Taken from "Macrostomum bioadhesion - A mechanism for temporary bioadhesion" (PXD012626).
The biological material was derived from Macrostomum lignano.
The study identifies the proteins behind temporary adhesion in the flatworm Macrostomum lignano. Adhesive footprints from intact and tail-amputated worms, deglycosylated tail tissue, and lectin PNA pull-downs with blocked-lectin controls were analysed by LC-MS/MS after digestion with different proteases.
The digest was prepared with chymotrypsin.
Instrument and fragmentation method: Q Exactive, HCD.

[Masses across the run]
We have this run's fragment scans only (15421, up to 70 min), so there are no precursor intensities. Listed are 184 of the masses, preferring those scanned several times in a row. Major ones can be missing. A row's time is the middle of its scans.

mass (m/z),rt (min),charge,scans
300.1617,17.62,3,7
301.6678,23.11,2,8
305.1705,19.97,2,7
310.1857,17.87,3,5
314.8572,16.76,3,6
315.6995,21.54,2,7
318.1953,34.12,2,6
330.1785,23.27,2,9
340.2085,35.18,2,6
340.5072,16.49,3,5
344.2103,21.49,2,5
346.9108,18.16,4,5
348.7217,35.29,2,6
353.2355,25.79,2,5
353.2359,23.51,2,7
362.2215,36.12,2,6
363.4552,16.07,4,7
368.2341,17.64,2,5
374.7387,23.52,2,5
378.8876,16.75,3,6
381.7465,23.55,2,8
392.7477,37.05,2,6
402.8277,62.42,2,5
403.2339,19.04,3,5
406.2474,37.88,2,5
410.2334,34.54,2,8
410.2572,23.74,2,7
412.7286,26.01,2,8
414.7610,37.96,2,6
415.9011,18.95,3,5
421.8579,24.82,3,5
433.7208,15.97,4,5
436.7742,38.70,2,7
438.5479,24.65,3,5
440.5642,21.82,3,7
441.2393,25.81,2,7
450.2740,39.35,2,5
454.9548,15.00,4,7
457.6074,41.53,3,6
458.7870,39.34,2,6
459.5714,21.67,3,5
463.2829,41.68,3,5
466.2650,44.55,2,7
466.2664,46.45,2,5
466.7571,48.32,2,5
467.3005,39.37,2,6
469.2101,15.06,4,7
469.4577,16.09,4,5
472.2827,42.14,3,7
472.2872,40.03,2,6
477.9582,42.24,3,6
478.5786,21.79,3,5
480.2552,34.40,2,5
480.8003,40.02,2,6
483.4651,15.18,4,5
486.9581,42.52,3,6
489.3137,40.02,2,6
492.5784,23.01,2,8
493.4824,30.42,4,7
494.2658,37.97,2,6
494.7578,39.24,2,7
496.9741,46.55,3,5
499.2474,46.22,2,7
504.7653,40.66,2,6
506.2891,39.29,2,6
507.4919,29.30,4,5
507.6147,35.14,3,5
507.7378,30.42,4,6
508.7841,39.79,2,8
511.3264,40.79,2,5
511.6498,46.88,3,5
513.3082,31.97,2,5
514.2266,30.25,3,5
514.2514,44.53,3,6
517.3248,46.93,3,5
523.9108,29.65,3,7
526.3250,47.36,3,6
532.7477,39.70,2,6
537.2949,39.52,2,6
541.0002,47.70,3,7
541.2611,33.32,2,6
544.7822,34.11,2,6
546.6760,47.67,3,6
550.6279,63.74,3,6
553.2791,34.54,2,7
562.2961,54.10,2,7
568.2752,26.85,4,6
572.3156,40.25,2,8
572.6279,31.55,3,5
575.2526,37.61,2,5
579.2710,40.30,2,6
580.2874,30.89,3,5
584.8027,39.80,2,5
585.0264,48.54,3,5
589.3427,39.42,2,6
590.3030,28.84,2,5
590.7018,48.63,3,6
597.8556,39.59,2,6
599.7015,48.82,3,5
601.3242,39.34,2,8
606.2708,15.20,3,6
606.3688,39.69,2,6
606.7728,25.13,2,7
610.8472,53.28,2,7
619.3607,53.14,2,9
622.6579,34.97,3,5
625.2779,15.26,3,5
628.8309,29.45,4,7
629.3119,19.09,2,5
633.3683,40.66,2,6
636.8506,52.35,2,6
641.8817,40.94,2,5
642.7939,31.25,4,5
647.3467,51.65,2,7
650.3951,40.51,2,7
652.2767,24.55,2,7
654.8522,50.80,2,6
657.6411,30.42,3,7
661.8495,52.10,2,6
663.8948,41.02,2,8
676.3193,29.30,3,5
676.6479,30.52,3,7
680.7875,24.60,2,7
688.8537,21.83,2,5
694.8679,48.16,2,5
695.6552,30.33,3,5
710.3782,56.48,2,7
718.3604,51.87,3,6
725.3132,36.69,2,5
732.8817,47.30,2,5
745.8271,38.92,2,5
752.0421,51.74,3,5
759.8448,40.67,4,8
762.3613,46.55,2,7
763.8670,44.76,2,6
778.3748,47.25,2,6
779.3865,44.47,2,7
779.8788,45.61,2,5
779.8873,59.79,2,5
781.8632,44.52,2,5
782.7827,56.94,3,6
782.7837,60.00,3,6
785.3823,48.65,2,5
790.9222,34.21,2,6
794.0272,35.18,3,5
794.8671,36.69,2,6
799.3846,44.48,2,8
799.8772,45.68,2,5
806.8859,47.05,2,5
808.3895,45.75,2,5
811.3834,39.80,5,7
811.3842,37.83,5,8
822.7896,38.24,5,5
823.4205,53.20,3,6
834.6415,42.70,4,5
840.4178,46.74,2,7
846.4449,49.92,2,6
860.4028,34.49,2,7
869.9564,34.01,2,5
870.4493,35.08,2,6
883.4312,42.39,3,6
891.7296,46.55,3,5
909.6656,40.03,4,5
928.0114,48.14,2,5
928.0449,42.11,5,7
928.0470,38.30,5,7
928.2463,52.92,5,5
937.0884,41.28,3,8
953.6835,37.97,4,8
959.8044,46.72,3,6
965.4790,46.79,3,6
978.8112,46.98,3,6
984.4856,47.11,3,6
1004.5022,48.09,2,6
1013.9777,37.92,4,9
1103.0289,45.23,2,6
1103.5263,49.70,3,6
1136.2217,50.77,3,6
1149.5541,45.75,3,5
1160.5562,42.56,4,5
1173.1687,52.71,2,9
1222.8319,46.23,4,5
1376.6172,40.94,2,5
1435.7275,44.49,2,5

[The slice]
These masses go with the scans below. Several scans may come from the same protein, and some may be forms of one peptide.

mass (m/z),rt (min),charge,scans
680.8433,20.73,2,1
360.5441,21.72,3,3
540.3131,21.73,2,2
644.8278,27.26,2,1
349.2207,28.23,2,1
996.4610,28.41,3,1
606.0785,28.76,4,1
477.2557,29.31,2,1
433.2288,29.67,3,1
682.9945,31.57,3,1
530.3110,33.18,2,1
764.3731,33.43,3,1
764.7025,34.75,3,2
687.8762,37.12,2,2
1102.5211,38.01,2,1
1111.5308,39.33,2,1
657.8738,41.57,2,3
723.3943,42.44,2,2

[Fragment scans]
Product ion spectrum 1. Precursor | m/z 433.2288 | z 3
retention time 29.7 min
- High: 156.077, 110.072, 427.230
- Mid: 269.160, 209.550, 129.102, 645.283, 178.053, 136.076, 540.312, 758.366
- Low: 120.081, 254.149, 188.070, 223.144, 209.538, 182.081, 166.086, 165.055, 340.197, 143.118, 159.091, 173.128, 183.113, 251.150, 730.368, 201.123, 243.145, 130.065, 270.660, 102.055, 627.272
Possible peptides:
#1 KNEESGLISALH (0.99)
From: VWFD domain-containing protein (A0A1I8GGF5)
Identified fragments: y1 at 156.077, immonium H at 110.072, y4 at 427.230, y2 at 269.160, b6 at 645.283, y5 at 540.312, b7 at 758.366, y3 at 340.197, int. IS-28 at 173.128, int. IS-18 at 183.113, y2-18 at 251.150, a7 at 730.368, int. IS at 201.123, b2 at 243.145, y5^2 at 270.660, immonium E at 102.055, b6-18 at 627.272

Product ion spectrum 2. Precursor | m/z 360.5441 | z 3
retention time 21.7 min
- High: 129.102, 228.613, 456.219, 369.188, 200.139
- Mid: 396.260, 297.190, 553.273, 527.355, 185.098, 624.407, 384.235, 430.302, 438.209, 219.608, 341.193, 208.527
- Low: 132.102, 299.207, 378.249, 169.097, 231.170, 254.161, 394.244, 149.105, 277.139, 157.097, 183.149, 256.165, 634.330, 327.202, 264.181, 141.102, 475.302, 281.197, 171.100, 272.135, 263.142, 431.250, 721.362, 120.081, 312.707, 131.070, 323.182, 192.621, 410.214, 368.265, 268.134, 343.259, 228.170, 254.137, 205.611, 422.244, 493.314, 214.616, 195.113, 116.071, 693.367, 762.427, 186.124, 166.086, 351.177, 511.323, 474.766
Possible peptides:
#1 SPRDPPAKVL (0.99)
From: VWFD domain-containing protein (A0A1I8GGF5)
Identified fragments: b4^2 at 228.613, b4 at 456.219, int. PRD at 369.188, int. AK at 200.139, int. PAKV at 396.260, int. PAK at 297.190, b5 at 553.273, y5 at 527.355, y6 at 624.407, y4 at 430.302, b4-18 at 438.209, b4-18^2 at 219.608, b3 at 341.193, y1 at 132.102, int. AKV at 299.207, int. PA at 169.097, y2 at 231.170, int. PR at 254.161, int. PPAK at 394.244, b5^2 at 277.139, a2 at 157.097, int. PRDPPA at 634.330, y5^2 at 264.181, int. PA-28 at 141.102, b3^2 at 171.100, int. RD at 272.135, b7 at 721.362, y6^2 at 312.707, b3-18 at 323.182, b5-18^2 at 268.134, int. KV at 228.170, int. PPAKV at 493.314, int. PP at 195.113, a7 at 693.367, b9^2 at 474.766

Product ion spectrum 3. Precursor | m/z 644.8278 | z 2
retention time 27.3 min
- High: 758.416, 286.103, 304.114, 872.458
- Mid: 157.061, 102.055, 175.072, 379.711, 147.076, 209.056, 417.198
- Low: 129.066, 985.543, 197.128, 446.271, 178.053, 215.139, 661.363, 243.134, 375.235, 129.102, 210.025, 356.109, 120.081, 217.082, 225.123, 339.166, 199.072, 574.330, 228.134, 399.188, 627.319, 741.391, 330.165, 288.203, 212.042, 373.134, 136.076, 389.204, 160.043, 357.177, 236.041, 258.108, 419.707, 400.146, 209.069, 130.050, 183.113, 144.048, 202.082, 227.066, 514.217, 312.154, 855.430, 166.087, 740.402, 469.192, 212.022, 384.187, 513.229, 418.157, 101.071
Possible peptides:
#1 SSELNPSQASRL (0.99)
From: VWFD domain-containing protein (A0A1I8GGF5)
Identified fragments: y7 at 758.416, b3-18 at 286.103, b3 at 304.114, y8 at 872.458, b2-18 at 157.061, immonium E at 102.055, b2 at 175.072, y7^2 at 379.711, a2 at 147.076, b4 at 417.198, y9 at 985.543, y4 at 446.271, int. EL-28 at 215.139, y6 at 661.363, int. EL at 243.134, y3 at 375.235, int. SE at 217.082, int. EL-18 at 225.123, int. ELN-18 at 339.166, int. SE-18 at 199.072, y5 at 574.330, int. LN at 228.134, b4-18 at 399.188, int. PSQASR at 627.319, y7-17 at 741.391, int. SEL at 330.165, y2 at 288.203, a4 at 389.204, int. ELN at 357.177, b5-17 at 514.217, int. SEL-18 at 312.154, y8-17 at 855.430, y7-18 at 740.402, int. PSQA at 384.187, b5-18 at 513.229, immonium Q at 101.071

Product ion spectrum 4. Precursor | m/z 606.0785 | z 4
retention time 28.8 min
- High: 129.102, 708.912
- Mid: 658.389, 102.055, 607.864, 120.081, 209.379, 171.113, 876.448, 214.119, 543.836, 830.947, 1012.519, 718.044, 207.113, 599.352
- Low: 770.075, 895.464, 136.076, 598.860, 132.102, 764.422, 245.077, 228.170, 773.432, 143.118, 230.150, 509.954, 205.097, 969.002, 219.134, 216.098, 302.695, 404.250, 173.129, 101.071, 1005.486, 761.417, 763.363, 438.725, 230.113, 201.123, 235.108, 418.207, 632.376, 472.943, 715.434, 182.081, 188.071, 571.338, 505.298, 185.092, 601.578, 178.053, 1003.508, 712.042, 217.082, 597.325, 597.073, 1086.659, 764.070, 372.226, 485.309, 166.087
Possible peptides:
#1 LGVKSFEDETTQSKRPITKGSL (0.99)
From: VWFD domain-containing protein (A0A1I8GGF5)
Identified fragments: y13^2 at 708.912, y12^2 at 658.389, immonium E at 102.055, y11^2 at 607.864, immonium F at 120.081, b2 at 171.113, b8 at 876.448, y10^2 at 543.836, y15^2 at 830.947, y18^2 at 1012.519, y19^3 at 718.044, int. SF-28 at 207.113, y11-17^2 at 599.352, y21^3 at 770.075, y16^2 at 895.464, y11-18^2 at 598.860, y1 at 132.102, y14-18^2 at 764.422, int. ED at 245.077, int. VK at 228.170, y14^2 at 773.432, a2 at 143.118, int. TK at 230.150, y17^2 at 969.002, y2 at 219.134, int. QS at 216.098, y4 at 404.250, immonium Q at 101.071, b9 at 1005.486, b7 at 761.417, b8^2 at 438.725, int. TQ at 230.113, y2-18 at 201.123, int. SF at 235.108, b6 at 632.376, y13^3 at 472.943, y7 at 715.434, y5 at 505.298, parent-18^4 at 601.578, y18-18^2 at 1003.508, int. ED-28 at 217.082, y10 at 1086.659, b21^3 at 764.070, int. GVKS at 372.226, b5 at 485.309

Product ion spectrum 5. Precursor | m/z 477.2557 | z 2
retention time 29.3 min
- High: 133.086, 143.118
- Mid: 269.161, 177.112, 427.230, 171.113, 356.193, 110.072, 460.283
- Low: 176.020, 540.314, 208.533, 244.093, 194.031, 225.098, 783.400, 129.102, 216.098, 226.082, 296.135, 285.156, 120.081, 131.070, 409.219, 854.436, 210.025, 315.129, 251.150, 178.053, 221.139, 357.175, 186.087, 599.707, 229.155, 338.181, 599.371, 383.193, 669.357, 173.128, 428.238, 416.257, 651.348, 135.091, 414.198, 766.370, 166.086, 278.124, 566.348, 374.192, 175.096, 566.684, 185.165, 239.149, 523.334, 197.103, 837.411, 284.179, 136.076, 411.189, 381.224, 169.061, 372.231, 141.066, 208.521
Possible peptides:
#1 VANEIASHL (0.99)
From: a variant or close relative of VWFD domain-containing protein (A0A1I8GGF5)
Identified fragments: a2 at 143.118, y2 at 269.161, y4 at 427.230, b2 at 171.113, y3 at 356.193, immonium H at 110.072, y5 at 540.314, y7 at 783.400, int. ASH at 296.135, b3 at 285.156, y4-18 at 409.219, y8 at 854.436, int. ANE at 315.129, y2-18 at 251.150, int. NEI at 357.175, y3-18 at 338.181, y6 at 669.357, y6-18 at 651.348, b4 at 414.198, y7-17 at 766.370, int. ASH-18 at 278.124, y8-17 at 837.411

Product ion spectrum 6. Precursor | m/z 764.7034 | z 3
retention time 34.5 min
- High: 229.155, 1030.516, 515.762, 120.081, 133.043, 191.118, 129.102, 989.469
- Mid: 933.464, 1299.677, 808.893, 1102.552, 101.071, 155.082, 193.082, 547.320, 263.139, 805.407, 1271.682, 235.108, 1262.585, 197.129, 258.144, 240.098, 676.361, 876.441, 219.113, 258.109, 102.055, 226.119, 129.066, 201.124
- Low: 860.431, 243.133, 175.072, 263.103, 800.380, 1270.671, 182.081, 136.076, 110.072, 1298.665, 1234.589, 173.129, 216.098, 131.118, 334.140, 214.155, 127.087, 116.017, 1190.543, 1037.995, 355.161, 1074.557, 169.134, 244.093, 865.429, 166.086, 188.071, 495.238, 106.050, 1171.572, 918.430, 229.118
Possible peptides:
#1 AFDN(+0.98)GRVVELC(+57.02)PGAEETRASL (0.85)
From: VWFD domain-containing protein (A0A1I8GGF5)
Identified fragments: y10 at 1030.516, y10^2 at 515.762, immonium F at 120.081, immonium C(cam) at 133.043, a2 at 191.118, b9 at 989.469, y9 at 933.464, b10 at 1102.552, int. GA-28 at 101.071, int. PG at 155.082, y5 at 547.320, y7 at 805.407, int. FD-28 at 235.108, b11 at 1262.585, int. GAE-18 at 240.098, y6 at 676.361, y8 at 876.441, b2 at 219.113, int. GAE at 258.109, immonium E at 102.055, int. PGA at 226.119, int. GA at 129.066, y2-18 at 201.124, b8 at 860.431, int. EL at 243.133, int. FD at 263.103, a11 at 1234.589, b3 at 334.140, int. PG-28 at 127.087, y11 at 1190.543, int. PGAE at 355.161, a10 at 1074.557, b9^2 at 495.238, int. VE at 229.118

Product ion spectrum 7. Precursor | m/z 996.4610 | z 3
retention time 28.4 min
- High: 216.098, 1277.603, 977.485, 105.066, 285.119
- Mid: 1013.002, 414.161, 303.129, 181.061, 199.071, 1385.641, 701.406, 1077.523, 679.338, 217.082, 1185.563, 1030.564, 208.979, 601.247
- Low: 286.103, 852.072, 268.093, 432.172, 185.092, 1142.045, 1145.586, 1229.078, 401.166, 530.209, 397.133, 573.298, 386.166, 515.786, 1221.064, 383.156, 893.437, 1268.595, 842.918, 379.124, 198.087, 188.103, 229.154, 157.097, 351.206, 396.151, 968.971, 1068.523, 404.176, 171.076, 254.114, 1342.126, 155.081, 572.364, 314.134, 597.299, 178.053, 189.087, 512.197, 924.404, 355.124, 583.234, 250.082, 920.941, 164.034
Possible peptides:
#1 SQSEPSSEEAPATAQQPDDLTDEQRRL picked at isotope +2 (0.99)
From: a variant or close relative of VWFD domain-containing protein (A0A1I8GGF5)
Identified fragments: b2 at 216.098, y23^2 at 1277.603, y17^2 at 977.485, b3-18 at 285.119, y18^2 at 1013.002, b4-18 at 414.161, b3 at 303.129, b2-17 at 199.071, y25^2 at 1385.641, y5 at 701.406, y19^2 at 1077.523, y11^2 at 679.338, int. SE at 217.082, y21^2 at 1185.563, y8 at 1030.564, int. PSSEEA at 601.247, b3-17 at 286.103, b4 at 432.172, int. PS at 185.092, y20^2 at 1142.045, y9 at 1145.586, y22^2 at 1229.078, int. SEPS at 401.166, int. PSSEE at 530.209, y9^2 at 573.298, y8^2 at 515.786, y15^2 at 893.437, y23-18^2 at 1268.595, y14^2 at 842.918, b2-18 at 198.087, a2 at 188.103, int. PS-28 at 157.097, y5^2 at 351.206, y17-17^2 at 968.971, y19-18^2 at 1068.523, a4 at 404.176, y24^2 at 1342.126, y4 at 572.364, int. SEP at 314.134, int. PATAQQ at 597.299, int. SE-28 at 189.087, b5-17 at 512.197

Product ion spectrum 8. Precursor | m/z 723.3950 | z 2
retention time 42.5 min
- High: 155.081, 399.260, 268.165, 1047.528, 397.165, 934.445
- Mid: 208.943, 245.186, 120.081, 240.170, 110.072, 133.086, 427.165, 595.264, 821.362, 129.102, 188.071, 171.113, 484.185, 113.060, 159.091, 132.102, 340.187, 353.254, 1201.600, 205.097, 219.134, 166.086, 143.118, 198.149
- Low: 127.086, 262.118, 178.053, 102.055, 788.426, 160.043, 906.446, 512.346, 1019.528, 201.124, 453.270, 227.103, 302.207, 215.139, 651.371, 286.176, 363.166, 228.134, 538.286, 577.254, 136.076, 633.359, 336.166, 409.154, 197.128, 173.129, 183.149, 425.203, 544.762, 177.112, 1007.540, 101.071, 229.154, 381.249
Possible peptides:
#1 MQHPTPEILPGLL (0.99)
From: VWFD domain-containing protein (A0A1I8GGF5)
Identified fragments: y4 at 399.260, int. LPG at 268.165, b9 at 1047.528, b3 at 397.165, b8 at 934.445, y2 at 245.186, immonium H at 110.072, b5 at 595.264, b7 at 821.362, y1 at 132.102, int. PEI at 340.187, b11 at 1201.600, immonium E at 102.055, a8 at 906.446, y5 at 512.346, a9 at 1019.528, int. PEIL at 453.270, y3 at 302.207, int. PTPEIL at 651.371, int. PTPEI at 538.286, b5-18 at 577.254, int. HPT at 336.166, int. PTPE at 425.203, immonium Q at 101.071, y4-18 at 381.249

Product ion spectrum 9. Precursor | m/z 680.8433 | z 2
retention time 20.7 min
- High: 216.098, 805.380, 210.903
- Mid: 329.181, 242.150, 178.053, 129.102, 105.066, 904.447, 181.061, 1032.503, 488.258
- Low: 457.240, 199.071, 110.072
Possible peptides:
#1 SQLQVSTEQRGQ (0.90)
From: VWFD domain-containing protein (A0A1I8GGF5)
Identified fragments: b2 at 216.098, y7 at 805.380, b3 at 329.181, int. QL at 242.150, y8 at 904.447, y9 at 1032.503, y4 at 488.258, b4 at 457.240, b2-17 at 199.071

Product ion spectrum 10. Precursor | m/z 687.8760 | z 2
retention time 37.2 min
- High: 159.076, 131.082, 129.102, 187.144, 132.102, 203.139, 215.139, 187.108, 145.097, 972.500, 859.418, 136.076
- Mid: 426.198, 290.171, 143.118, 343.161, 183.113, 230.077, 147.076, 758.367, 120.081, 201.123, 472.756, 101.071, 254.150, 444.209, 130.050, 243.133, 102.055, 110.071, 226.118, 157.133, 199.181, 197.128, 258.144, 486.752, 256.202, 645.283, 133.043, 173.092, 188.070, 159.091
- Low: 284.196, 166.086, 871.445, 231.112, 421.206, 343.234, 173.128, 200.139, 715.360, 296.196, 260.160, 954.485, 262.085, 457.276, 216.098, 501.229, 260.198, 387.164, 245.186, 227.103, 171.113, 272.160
Possible peptides:
#1 TLKNEESGLISAL (0.99)
From: VWFD domain-containing protein (A0A1I8GGF5)
Identified fragments: a2 at 187.144, y1 at 132.102, y2 at 203.139, b2 at 215.139, b9 at 972.500, b8 at 859.418, y3 at 290.171, immonium E at 102.055, b2-18 at 197.128, int. SGL at 258.144, b9^2 at 486.752, int. GLI at 284.196, b8-18^2 at 421.206, b3 at 343.234, b6 at 715.360, b9-18 at 954.485, b4 at 457.276, int. KNEE at 501.229, y3-18 at 272.160

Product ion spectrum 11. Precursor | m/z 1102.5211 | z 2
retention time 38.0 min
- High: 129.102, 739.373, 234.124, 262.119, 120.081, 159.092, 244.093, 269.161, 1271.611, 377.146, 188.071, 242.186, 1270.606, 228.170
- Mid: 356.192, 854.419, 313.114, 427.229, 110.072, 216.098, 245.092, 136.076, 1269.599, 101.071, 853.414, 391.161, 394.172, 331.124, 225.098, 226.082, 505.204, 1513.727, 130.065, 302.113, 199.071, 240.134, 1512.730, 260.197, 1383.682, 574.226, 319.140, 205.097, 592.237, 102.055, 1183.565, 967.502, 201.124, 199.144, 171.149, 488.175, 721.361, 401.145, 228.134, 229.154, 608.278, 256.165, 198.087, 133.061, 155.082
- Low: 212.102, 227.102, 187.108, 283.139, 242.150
Possible peptides:
#1 DFDQSVELSSELNPSQASHL picked at isotope +1 (0.70)
#2 DFDQSVELSSELN(+0.98)PSQASHL (0.20)
The extra dalton could be deamidation or an isotope peak.
From: a variant or close relative of VWFD domain-containing protein (A0A1I8GGF5)
Identified fragments under the best match: y7 at 739.373, immonium F at 120.081, y2 at 269.161, y12 13C2 at 1271.611, y12 13C at 1270.606, y3 at 356.192, y8 13C at 854.419, int. DQS-18 at 313.114, y4 at 427.229, immonium H at 110.072, b2-18 at 245.092, y12 at 1269.599, immonium Q at 101.071, y8 at 853.414, int. FDQ at 391.161, int. DQS at 331.124, immonium E at 102.055, b4-18 at 488.175, y7-18 at 721.361, int. PSQASH at 608.278

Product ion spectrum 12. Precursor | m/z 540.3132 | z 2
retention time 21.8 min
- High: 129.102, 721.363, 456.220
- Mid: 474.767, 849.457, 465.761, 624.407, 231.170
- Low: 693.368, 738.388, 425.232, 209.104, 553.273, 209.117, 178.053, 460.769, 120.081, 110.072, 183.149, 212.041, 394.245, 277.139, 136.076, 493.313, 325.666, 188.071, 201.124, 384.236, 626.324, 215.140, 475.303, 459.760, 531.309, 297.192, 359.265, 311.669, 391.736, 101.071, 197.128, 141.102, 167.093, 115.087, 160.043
Same neutral mass as scan 2, at another charge and at about the same time. Recurring here: that scan's b4, b5, b5^2, b7, b9^2, y2 and y6.
Possible peptides:
#1 SPRDPPAKVL (0.99)
From: VWFD domain-containing protein (A0A1I8GGF5)
Identified fragments: b7 at 721.363, b4 at 456.220, b9^2 at 474.767, b8 at 849.457, b9-18^2 at 465.761, y6 at 624.407, y2 at 231.170, a7 at 693.368, b8^2 at 425.232, b5 at 553.273, int. PPAK at 394.245, b5^2 at 277.139, int. PPAKV at 493.313, b6^2 at 325.666, parent-18^2 at 531.309, int. PAK at 297.192, y3 at 359.265

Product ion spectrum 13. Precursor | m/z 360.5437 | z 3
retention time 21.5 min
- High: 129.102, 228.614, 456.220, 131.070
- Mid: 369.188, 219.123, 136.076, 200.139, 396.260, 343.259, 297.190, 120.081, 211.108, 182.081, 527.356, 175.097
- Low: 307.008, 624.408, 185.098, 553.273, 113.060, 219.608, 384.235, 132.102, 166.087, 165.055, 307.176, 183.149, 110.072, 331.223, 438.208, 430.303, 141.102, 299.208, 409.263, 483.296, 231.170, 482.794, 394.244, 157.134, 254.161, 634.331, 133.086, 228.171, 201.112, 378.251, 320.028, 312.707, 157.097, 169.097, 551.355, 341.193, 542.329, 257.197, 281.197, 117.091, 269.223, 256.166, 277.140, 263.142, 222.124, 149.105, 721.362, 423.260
Same precursor as scan 2 and at about the same time. The peaks in common include scan 2's b5^2, b7, y1, y2, y4, y5, y6 and y6^2.
Possible peptides:
#1 SPRDPPAKVL (0.99)
From: VWFD domain-containing protein (A0A1I8GGF5)
Identified fragments: b4^2 at 228.614, b4 at 456.220, int. PRD at 369.188, int. PAKV at 396.260, int. PAK at 297.190, y5 at 527.356, y6 at 624.408, b5 at 553.273, b4-18^2 at 219.608, y1 at 132.102, b4-18 at 438.208, y4 at 430.303, int. AKV at 299.208, y2 at 231.170, int. PPAK at 394.244, int. PRDPPA at 634.331, y6^2 at 312.707, a2 at 157.097, b3 at 341.193, b5^2 at 277.140, b7 at 721.362

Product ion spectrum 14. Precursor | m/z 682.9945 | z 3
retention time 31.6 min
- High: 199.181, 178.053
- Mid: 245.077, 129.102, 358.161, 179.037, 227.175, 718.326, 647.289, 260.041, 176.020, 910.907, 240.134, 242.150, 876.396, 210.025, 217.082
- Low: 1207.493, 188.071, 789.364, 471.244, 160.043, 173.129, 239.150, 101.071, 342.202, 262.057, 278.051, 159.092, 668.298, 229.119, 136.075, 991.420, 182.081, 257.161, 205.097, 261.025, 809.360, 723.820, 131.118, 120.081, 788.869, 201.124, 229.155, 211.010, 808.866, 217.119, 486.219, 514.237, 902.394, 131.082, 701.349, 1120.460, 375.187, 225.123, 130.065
Possible peptides:
#1 IIDELQKSEDSAAGRNDW (0.99)
From: VWFD domain-containing protein (A0A1I8GGF5)
Identified fragments: a2 at 199.181, int. DE at 245.077, int. IDE at 358.161, b2 at 227.175, y6 at 718.326, y5 at 647.289, y16^2 at 910.907, int. LQ at 242.150, y8 at 876.396, int. SE at 217.082, y11 at 1207.493, y7 at 789.364, b4 at 471.244, immonium Q at 101.071, b3 at 342.202, immonium W at 159.092, y12^2 at 668.298, int. ID at 229.119, y9 at 991.420, int. QK at 257.161, y1 at 205.097, y13-17^2 at 723.820, y14^2 at 788.869, int. ID-28 at 201.124, int. DELQ at 486.219, y16-17^2 at 902.394, y10 at 1120.460

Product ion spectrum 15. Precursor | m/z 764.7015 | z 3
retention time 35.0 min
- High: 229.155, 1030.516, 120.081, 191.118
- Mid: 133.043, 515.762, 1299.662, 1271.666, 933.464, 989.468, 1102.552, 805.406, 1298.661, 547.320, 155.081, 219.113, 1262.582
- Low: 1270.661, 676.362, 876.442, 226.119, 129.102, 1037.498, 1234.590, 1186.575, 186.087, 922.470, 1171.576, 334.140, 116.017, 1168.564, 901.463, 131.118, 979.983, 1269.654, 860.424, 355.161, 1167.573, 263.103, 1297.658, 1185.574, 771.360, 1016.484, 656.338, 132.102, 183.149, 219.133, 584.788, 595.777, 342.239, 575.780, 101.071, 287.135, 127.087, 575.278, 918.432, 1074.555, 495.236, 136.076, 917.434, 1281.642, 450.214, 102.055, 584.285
The same precursor as scan 6 and at about the same time. Recurring here: that scan's b11, y5, y6, y7, y8, y9, y10 and y10^2.
Possible peptides:
#1 AFDN(+0.98)GRVVELC(+57.02)PGAEETRASL (0.99)
From: VWFD domain-containing protein (A0A1I8GGF5)
Identified fragments: y10 at 1030.516, immonium F at 120.081, a2 at 191.118, immonium C(cam) at 133.043, y10^2 at 515.762, y9 at 933.464, b9 at 989.468, b10 at 1102.552, y7 at 805.406, y5 at 547.320, int. PG at 155.081, b2 at 219.113, b11 at 1262.582, y6 at 676.362, y8 at 876.442, int. PGA at 226.119, a11 at 1234.590, y17^2 at 922.470, b3 at 334.140, y18^2 at 979.983, b8 at 860.424, int. PGAE at 355.161, int. FD at 263.103, y1 at 132.102, y2 at 219.133, y11^2 at 595.777, int. PG-28 at 127.087, a10 at 1074.555, b9^2 at 495.236, immonium E at 102.055

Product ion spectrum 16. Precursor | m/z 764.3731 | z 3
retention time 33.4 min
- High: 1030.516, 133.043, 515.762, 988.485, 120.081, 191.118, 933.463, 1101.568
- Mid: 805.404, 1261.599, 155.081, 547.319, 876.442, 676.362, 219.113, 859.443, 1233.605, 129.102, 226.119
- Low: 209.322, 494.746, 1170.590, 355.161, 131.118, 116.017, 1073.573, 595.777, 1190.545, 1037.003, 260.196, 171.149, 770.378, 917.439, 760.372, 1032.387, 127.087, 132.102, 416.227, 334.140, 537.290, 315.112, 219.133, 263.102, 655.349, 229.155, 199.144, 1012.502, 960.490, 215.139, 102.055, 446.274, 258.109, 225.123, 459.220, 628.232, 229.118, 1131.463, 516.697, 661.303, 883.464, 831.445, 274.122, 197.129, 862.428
Against scan 15, the neutral mass is about 0.99 Da lighter. Recurring here: that scan's y5, y6, y7, y8, y9, y10, y10^2 and y11^2. Shifted by that mass, divided by the ion's charge: scan 15's b8 to 859.443, b9 to 988.485, b9^2 to 494.746, b10 to 1101.568, b11 to 1261.599.
Possible peptides:
#1 AFDNGRVVELC(+57.02)PGAEETRASL (0.99)
From: VWFD domain-containing protein (A0A1I8GGF5)
Identified fragments: y10 at 1030.516, immonium C(cam) at 133.043, y10^2 at 515.762, b9 at 988.485, immonium F at 120.081, a2 at 191.118, y9 at 933.463, b10 at 1101.568, y7 at 805.404, b11 at 1261.599, int. PG at 155.081, y5 at 547.319, y8 at 876.442, y6 at 676.362, b2 at 219.113, b8 at 859.443, a11 at 1233.605, int. PGA at 226.119, b9^2 at 494.746, int. PGAE at 355.161, a10 at 1073.573, y11^2 at 595.777, y11 at 1190.545, b19^2 at 1037.003, int. VV-28 at 171.149, b7 at 760.372, int. PG-28 at 127.087, y1 at 132.102, int. TRAS at 416.227, b3 at 334.140, int. C(+57.02)PG at 315.112, y2 at 219.133, int. FD at 263.102, int. VV at 199.144, y10-18 at 1012.502, a9 at 960.490, immonium E at 102.055, y4 at 446.274, int. GAE at 258.109, int. VE at 229.118, b6 at 661.303, a8 at 831.445, int. LC(+57.02) at 274.122

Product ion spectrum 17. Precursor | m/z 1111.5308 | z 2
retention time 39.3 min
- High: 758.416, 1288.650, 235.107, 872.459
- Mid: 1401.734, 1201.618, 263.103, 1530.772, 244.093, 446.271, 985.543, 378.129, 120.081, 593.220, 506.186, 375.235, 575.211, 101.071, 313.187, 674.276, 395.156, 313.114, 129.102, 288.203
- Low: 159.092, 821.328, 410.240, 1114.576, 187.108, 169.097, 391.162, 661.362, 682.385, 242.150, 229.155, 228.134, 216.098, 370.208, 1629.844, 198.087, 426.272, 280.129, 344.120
Relative to scan 3, the neutral mass is about 933.41 Da heavier. The peaks in common include that scan's y2, y3, y4, y6, y7, y8 and y9.
Possible peptides:
#1 DFDQSVELSSELNPSQASRL (0.99)
From: VWFD domain-containing protein (A0A1I8GGF5)
Identified fragments: y7 at 758.416, y12 at 1288.650, a2 at 235.107, y8 at 872.459, y13 at 1401.734, y11 at 1201.618, b2 at 263.103, y14 at 1530.772, int. DQ at 244.093, y4 at 446.271, y9 at 985.543, b3 at 378.129, immonium F at 120.081, b5 at 593.220, b4 at 506.186, y3 at 375.235, b5-18 at 575.211, immonium Q at 101.071, b6-18 at 674.276, y2 at 288.203, b7 at 821.328, y10 at 1114.576, int. SV at 187.108, int. SV-18 at 169.097, int. FDQ at 391.162, y6 at 661.362, int. LN at 228.134, int. QS at 216.098, y15 at 1629.844, int. QS-18 at 198.087

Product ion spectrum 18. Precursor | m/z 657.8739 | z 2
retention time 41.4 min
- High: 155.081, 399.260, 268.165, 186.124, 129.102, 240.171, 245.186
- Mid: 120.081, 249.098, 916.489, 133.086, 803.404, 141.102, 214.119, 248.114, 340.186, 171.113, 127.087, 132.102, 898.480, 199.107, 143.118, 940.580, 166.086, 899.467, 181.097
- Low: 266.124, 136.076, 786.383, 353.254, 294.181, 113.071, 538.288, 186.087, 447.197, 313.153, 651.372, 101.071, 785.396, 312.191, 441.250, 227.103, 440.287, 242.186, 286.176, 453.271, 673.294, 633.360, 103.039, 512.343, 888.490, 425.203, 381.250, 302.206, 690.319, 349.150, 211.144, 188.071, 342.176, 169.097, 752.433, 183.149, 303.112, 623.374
Relative to scan 8, the neutral mass is about 131.04 Da lighter. Recurring here: that scan's y1, y2, y3, y4 and y5. Shifted by that mass: that scan's b3 to 266.124 (b2 here), b7 to 690.319 (b6 here), b8 to 803.404 (b7 here), b9 to 916.489 (b8 here).
Possible peptides:
#1 QHPTPEILPGLL (0.99)
From: VWFD domain-containing protein (A0A1I8GGF5)
Identified fragments: y4 at 399.260, int. LPG at 268.165, y2 at 245.186, b2-17 at 249.098, b8 at 916.489, b7 at 803.404, b2-18 at 248.114, int. PEI at 340.186, y1 at 132.102, b8-18 at 898.480, b8-17 at 899.467, b2 at 266.124, b7-17 at 786.383, int. PTPEI at 538.288, b4-17 at 447.197, int. PTPEIL at 651.372, a1 at 101.071, b7-18 at 785.396, int. PEIL at 453.271, b6-17 at 673.294, y5 at 512.343, a8 at 888.490, int. PTPE at 425.203, y4-18 at 381.250, y3 at 302.206, b6 at 690.319

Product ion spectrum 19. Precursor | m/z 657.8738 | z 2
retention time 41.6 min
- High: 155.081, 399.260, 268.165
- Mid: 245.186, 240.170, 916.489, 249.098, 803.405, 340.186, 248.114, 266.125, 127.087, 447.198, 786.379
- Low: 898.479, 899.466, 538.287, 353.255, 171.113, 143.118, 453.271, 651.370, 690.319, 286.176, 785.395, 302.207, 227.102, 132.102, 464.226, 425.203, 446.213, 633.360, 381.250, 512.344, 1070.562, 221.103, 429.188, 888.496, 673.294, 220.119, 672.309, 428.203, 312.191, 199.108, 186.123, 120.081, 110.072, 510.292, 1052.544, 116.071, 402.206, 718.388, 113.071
The same precursor as scan 18 and at about the same time. The peaks in common include scan 18's b6, b7, b8, y1, y2, y3, y4 and y5.
Possible peptides:
#1 QHPTPEILPGLL (0.99)
From: VWFD domain-containing protein (A0A1I8GGF5)
Identified fragments: int. PG at 155.081, y4 at 399.260, int. LPG at 268.165, y2 at 245.186, b8 at 916.489, b2-17 at 249.098, b7 at 803.405, int. PEI at 340.186, b2-18 at 248.114, b2 at 266.125, int. PG-28 at 127.087, b4-17 at 447.198, b7-17 at 786.379, b8-18 at 898.479, b8-17 at 899.466, int. PTPEI at 538.287, int. GL at 171.113, int. GL-28 at 143.118, int. PEIL at 453.271, int. PTPEIL at 651.370, b6 at 690.319, b7-18 at 785.395, y3 at 302.207, int. PE at 227.102, y1 at 132.102, b4 at 464.226, int. PTPE at 425.203, b4-18 at 446.213, y4-18 at 381.250, y5 at 512.344, b10 at 1070.562, a8 at 888.496, b6-17 at 673.294, b6-18 at 672.309, int. PT at 199.108, immonium H at 110.072, b10-18 at 1052.544, b7^2 at 402.206

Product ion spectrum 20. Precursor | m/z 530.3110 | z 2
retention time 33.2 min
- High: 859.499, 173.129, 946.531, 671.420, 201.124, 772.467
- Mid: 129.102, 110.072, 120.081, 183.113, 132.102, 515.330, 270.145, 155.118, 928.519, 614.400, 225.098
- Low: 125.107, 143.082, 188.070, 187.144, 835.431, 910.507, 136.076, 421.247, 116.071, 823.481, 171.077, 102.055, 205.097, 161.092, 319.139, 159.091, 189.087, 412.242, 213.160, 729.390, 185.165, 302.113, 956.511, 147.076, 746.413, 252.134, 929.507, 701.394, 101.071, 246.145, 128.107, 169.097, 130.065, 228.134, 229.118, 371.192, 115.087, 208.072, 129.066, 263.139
Possible peptides:
#1 LSSTGVRINL (0.99)
From: a variant or close relative of VWFD domain-containing protein (A0A1I8GGF5)
Identified fragments: y8 at 859.499, a2 at 173.129, y9 at 946.531, y6 at 671.420, b2 at 201.124, y7 at 772.467, b2-18 at 183.113, y1 at 132.102, y4 at 515.330, b3-18 at 270.145, b9 at 928.519, y5 at 614.400, b9-18 at 910.507, y8-18^2 at 421.247, int. ST-18 at 171.077, int. ST-28 at 161.092, int. ST at 189.087, y9-17 at 929.507, b7 at 701.394, y2 at 246.145, y2-18 at 228.134, y2-17 at 229.118, b4-18 at 371.192

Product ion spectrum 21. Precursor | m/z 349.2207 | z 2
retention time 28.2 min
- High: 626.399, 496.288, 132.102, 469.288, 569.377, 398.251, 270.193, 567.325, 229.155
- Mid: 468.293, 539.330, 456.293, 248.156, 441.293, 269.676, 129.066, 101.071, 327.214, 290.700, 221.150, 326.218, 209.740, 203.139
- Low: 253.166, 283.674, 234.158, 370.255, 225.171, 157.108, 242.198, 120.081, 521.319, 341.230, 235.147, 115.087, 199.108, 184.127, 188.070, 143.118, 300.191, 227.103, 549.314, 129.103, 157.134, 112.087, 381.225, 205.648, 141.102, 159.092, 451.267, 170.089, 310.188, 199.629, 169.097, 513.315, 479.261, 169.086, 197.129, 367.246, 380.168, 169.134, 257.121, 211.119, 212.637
Possible peptides:
#1 AGLRAPL (0.90)
From: VWFD domain-containing protein (A0A1I8GGF5)
Identified fragments: y6 at 626.399, y1 at 132.102, b5 at 469.288, y5 at 569.377, b4 at 398.251, int. LR at 270.193, y2 at 229.155, y4 at 456.293, a5 at 441.293, b2 at 129.066, a2 at 101.071, int. GLR at 327.214, b6^2 at 283.674, a4 at 370.255, int. LR-28 at 242.198, int. LRA at 341.230, b5^2 at 235.147, y3 at 300.191, b6-17 at 549.314, immonium R-17 at 112.087, b4-17 at 381.225, int. AP-28 at 141.102, b4^2 at 199.629, int. AP at 169.097

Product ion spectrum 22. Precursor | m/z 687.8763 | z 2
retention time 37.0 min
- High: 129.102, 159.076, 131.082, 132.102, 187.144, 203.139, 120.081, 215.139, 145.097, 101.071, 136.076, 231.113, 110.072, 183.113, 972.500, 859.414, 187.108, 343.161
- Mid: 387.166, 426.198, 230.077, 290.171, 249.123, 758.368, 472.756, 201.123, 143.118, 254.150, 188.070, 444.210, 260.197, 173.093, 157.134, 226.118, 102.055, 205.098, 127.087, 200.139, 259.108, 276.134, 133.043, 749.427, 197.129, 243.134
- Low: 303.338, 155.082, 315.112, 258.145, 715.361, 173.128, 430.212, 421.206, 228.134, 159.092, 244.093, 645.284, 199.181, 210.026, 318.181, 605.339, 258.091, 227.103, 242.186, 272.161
The same precursor as scan 10 and at about the same time. Shared peaks include that scan's b2, b6, b8, b9, y1, y2 and y3.
Possible peptides:
#1 TLKNEESGLISAL (0.98)
From: VWFD domain-containing protein (A0A1I8GGF5)
Identified fragments: y1 at 132.102, a2 at 187.144, y2 at 203.139, b2 at 215.139, b9 at 972.500, b8 at 859.414, y3 at 290.171, immonium E at 102.055, b2-18 at 197.129, int. SGL at 258.145, b6 at 715.361, b8^2 at 430.212, b8-18^2 at 421.206, y3-18 at 272.161

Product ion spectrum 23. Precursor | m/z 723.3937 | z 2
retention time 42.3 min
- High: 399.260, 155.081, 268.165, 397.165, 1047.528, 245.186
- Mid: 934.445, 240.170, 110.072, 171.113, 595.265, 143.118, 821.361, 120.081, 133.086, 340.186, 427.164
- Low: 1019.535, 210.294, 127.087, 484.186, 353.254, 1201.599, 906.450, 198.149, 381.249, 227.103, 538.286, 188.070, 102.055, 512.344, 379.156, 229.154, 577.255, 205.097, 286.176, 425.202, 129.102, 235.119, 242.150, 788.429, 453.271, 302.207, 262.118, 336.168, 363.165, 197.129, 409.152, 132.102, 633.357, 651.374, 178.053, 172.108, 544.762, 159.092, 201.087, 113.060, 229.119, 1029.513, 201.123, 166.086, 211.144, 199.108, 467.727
Same precursor as scan 8 and at about the same time. Recurring here: that scan's b8, b9, b11, y1, y2, y3, y4 and y5.
Possible peptides:
#1 MQHPTPEILPGLL (0.99)
From: VWFD domain-containing protein (A0A1I8GGF5)
Identified fragments: y4 at 399.260, int. LPG at 268.165, b3 at 397.165, b9 at 1047.528, y2 at 245.186, b8 at 934.445, immonium H at 110.072, b5 at 595.265, b7 at 821.361, int. PEI at 340.186, a9 at 1019.535, b11 at 1201.599, a8 at 906.450, y4-18 at 381.249, int. PTPEI at 538.286, immonium E at 102.055, y5 at 512.344, b3-18 at 379.156, b5-18 at 577.255, int. PTPE at 425.202, int. PEIL at 453.271, y3 at 302.207, int. HPT at 336.168, y1 at 132.102, int. PTPEIL at 651.374, b9-18 at 1029.513, b8^2 at 467.727

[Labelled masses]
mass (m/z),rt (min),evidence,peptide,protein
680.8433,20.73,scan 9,SQLQVSTEQRGQ,VWFD domain-containing protein (A0A1I8GGF5)
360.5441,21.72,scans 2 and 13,SPRDPPAKVL,VWFD domain-containing protein (A0A1I8GGF5)
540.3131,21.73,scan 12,SPRDPPAKVL,VWFD domain-containing protein (A0A1I8GGF5)
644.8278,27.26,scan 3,SSELNPSQASRL,VWFD domain-containing protein (A0A1I8GGF5)
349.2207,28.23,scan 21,AGLRAPL,VWFD domain-containing protein (A0A1I8GGF5)
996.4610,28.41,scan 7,SQSEPSSEEAPATAQQPDDLTDEQRRL picked at isotope +2,a variant or close relative of VWFD domain-containing protein (A0A1I8GGF5)
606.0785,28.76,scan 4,LGVKSFEDETTQSKRPITKGSL,VWFD domain-containing protein (A0A1I8GGF5)
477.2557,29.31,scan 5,VANEIASHL,a variant or close relative of VWFD domain-containing protein (A0A1I8GGF5)
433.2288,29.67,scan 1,KNEESGLISALH,VWFD domain-containing protein (A0A1I8GGF5)
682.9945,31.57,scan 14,IIDELQKSEDSAAGRNDW,VWFD domain-containing protein (A0A1I8GGF5)
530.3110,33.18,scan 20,LSSTGVRINL,a variant or close relative of VWFD domain-containing protein (A0A1I8GGF5)
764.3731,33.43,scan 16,AFDNGRVVELC(+57.02)PGAEETRASL,VWFD domain-containing protein (A0A1I8GGF5)
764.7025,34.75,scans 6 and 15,AFDN(+0.98)GRVVELC(+57.02)PGAEETRASL,VWFD domain-containing protein (A0A1I8GGF5)
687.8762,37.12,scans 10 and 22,TLKNEESGLISAL,VWFD domain-containing protein (A0A1I8GGF5)
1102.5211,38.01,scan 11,DFDQSVELSSELNPSQASHL picked at isotope +1 (uncertain),a variant or close relative of VWFD domain-containing protein (A0A1I8GGF5)
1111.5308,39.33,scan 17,DFDQSVELSSELNPSQASRL,VWFD domain-containing protein (A0A1I8GGF5)
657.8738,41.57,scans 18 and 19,QHPTPEILPGLL,VWFD domain-containing protein (A0A1I8GGF5)
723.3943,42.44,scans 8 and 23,MQHPTPEILPGLL,VWFD domain-containing protein (A0A1I8GGF5)

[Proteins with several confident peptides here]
- Scans 1, 2, 3, 4, 5, 6, 7, 8, 9, 10, 11, 12, 13, 14, 15, 16, 17, 18, 19, 20, 21, 22 and 23: 16 peptides of VWFD domain-containing protein (A0A1I8GGF5) or of its close relatives.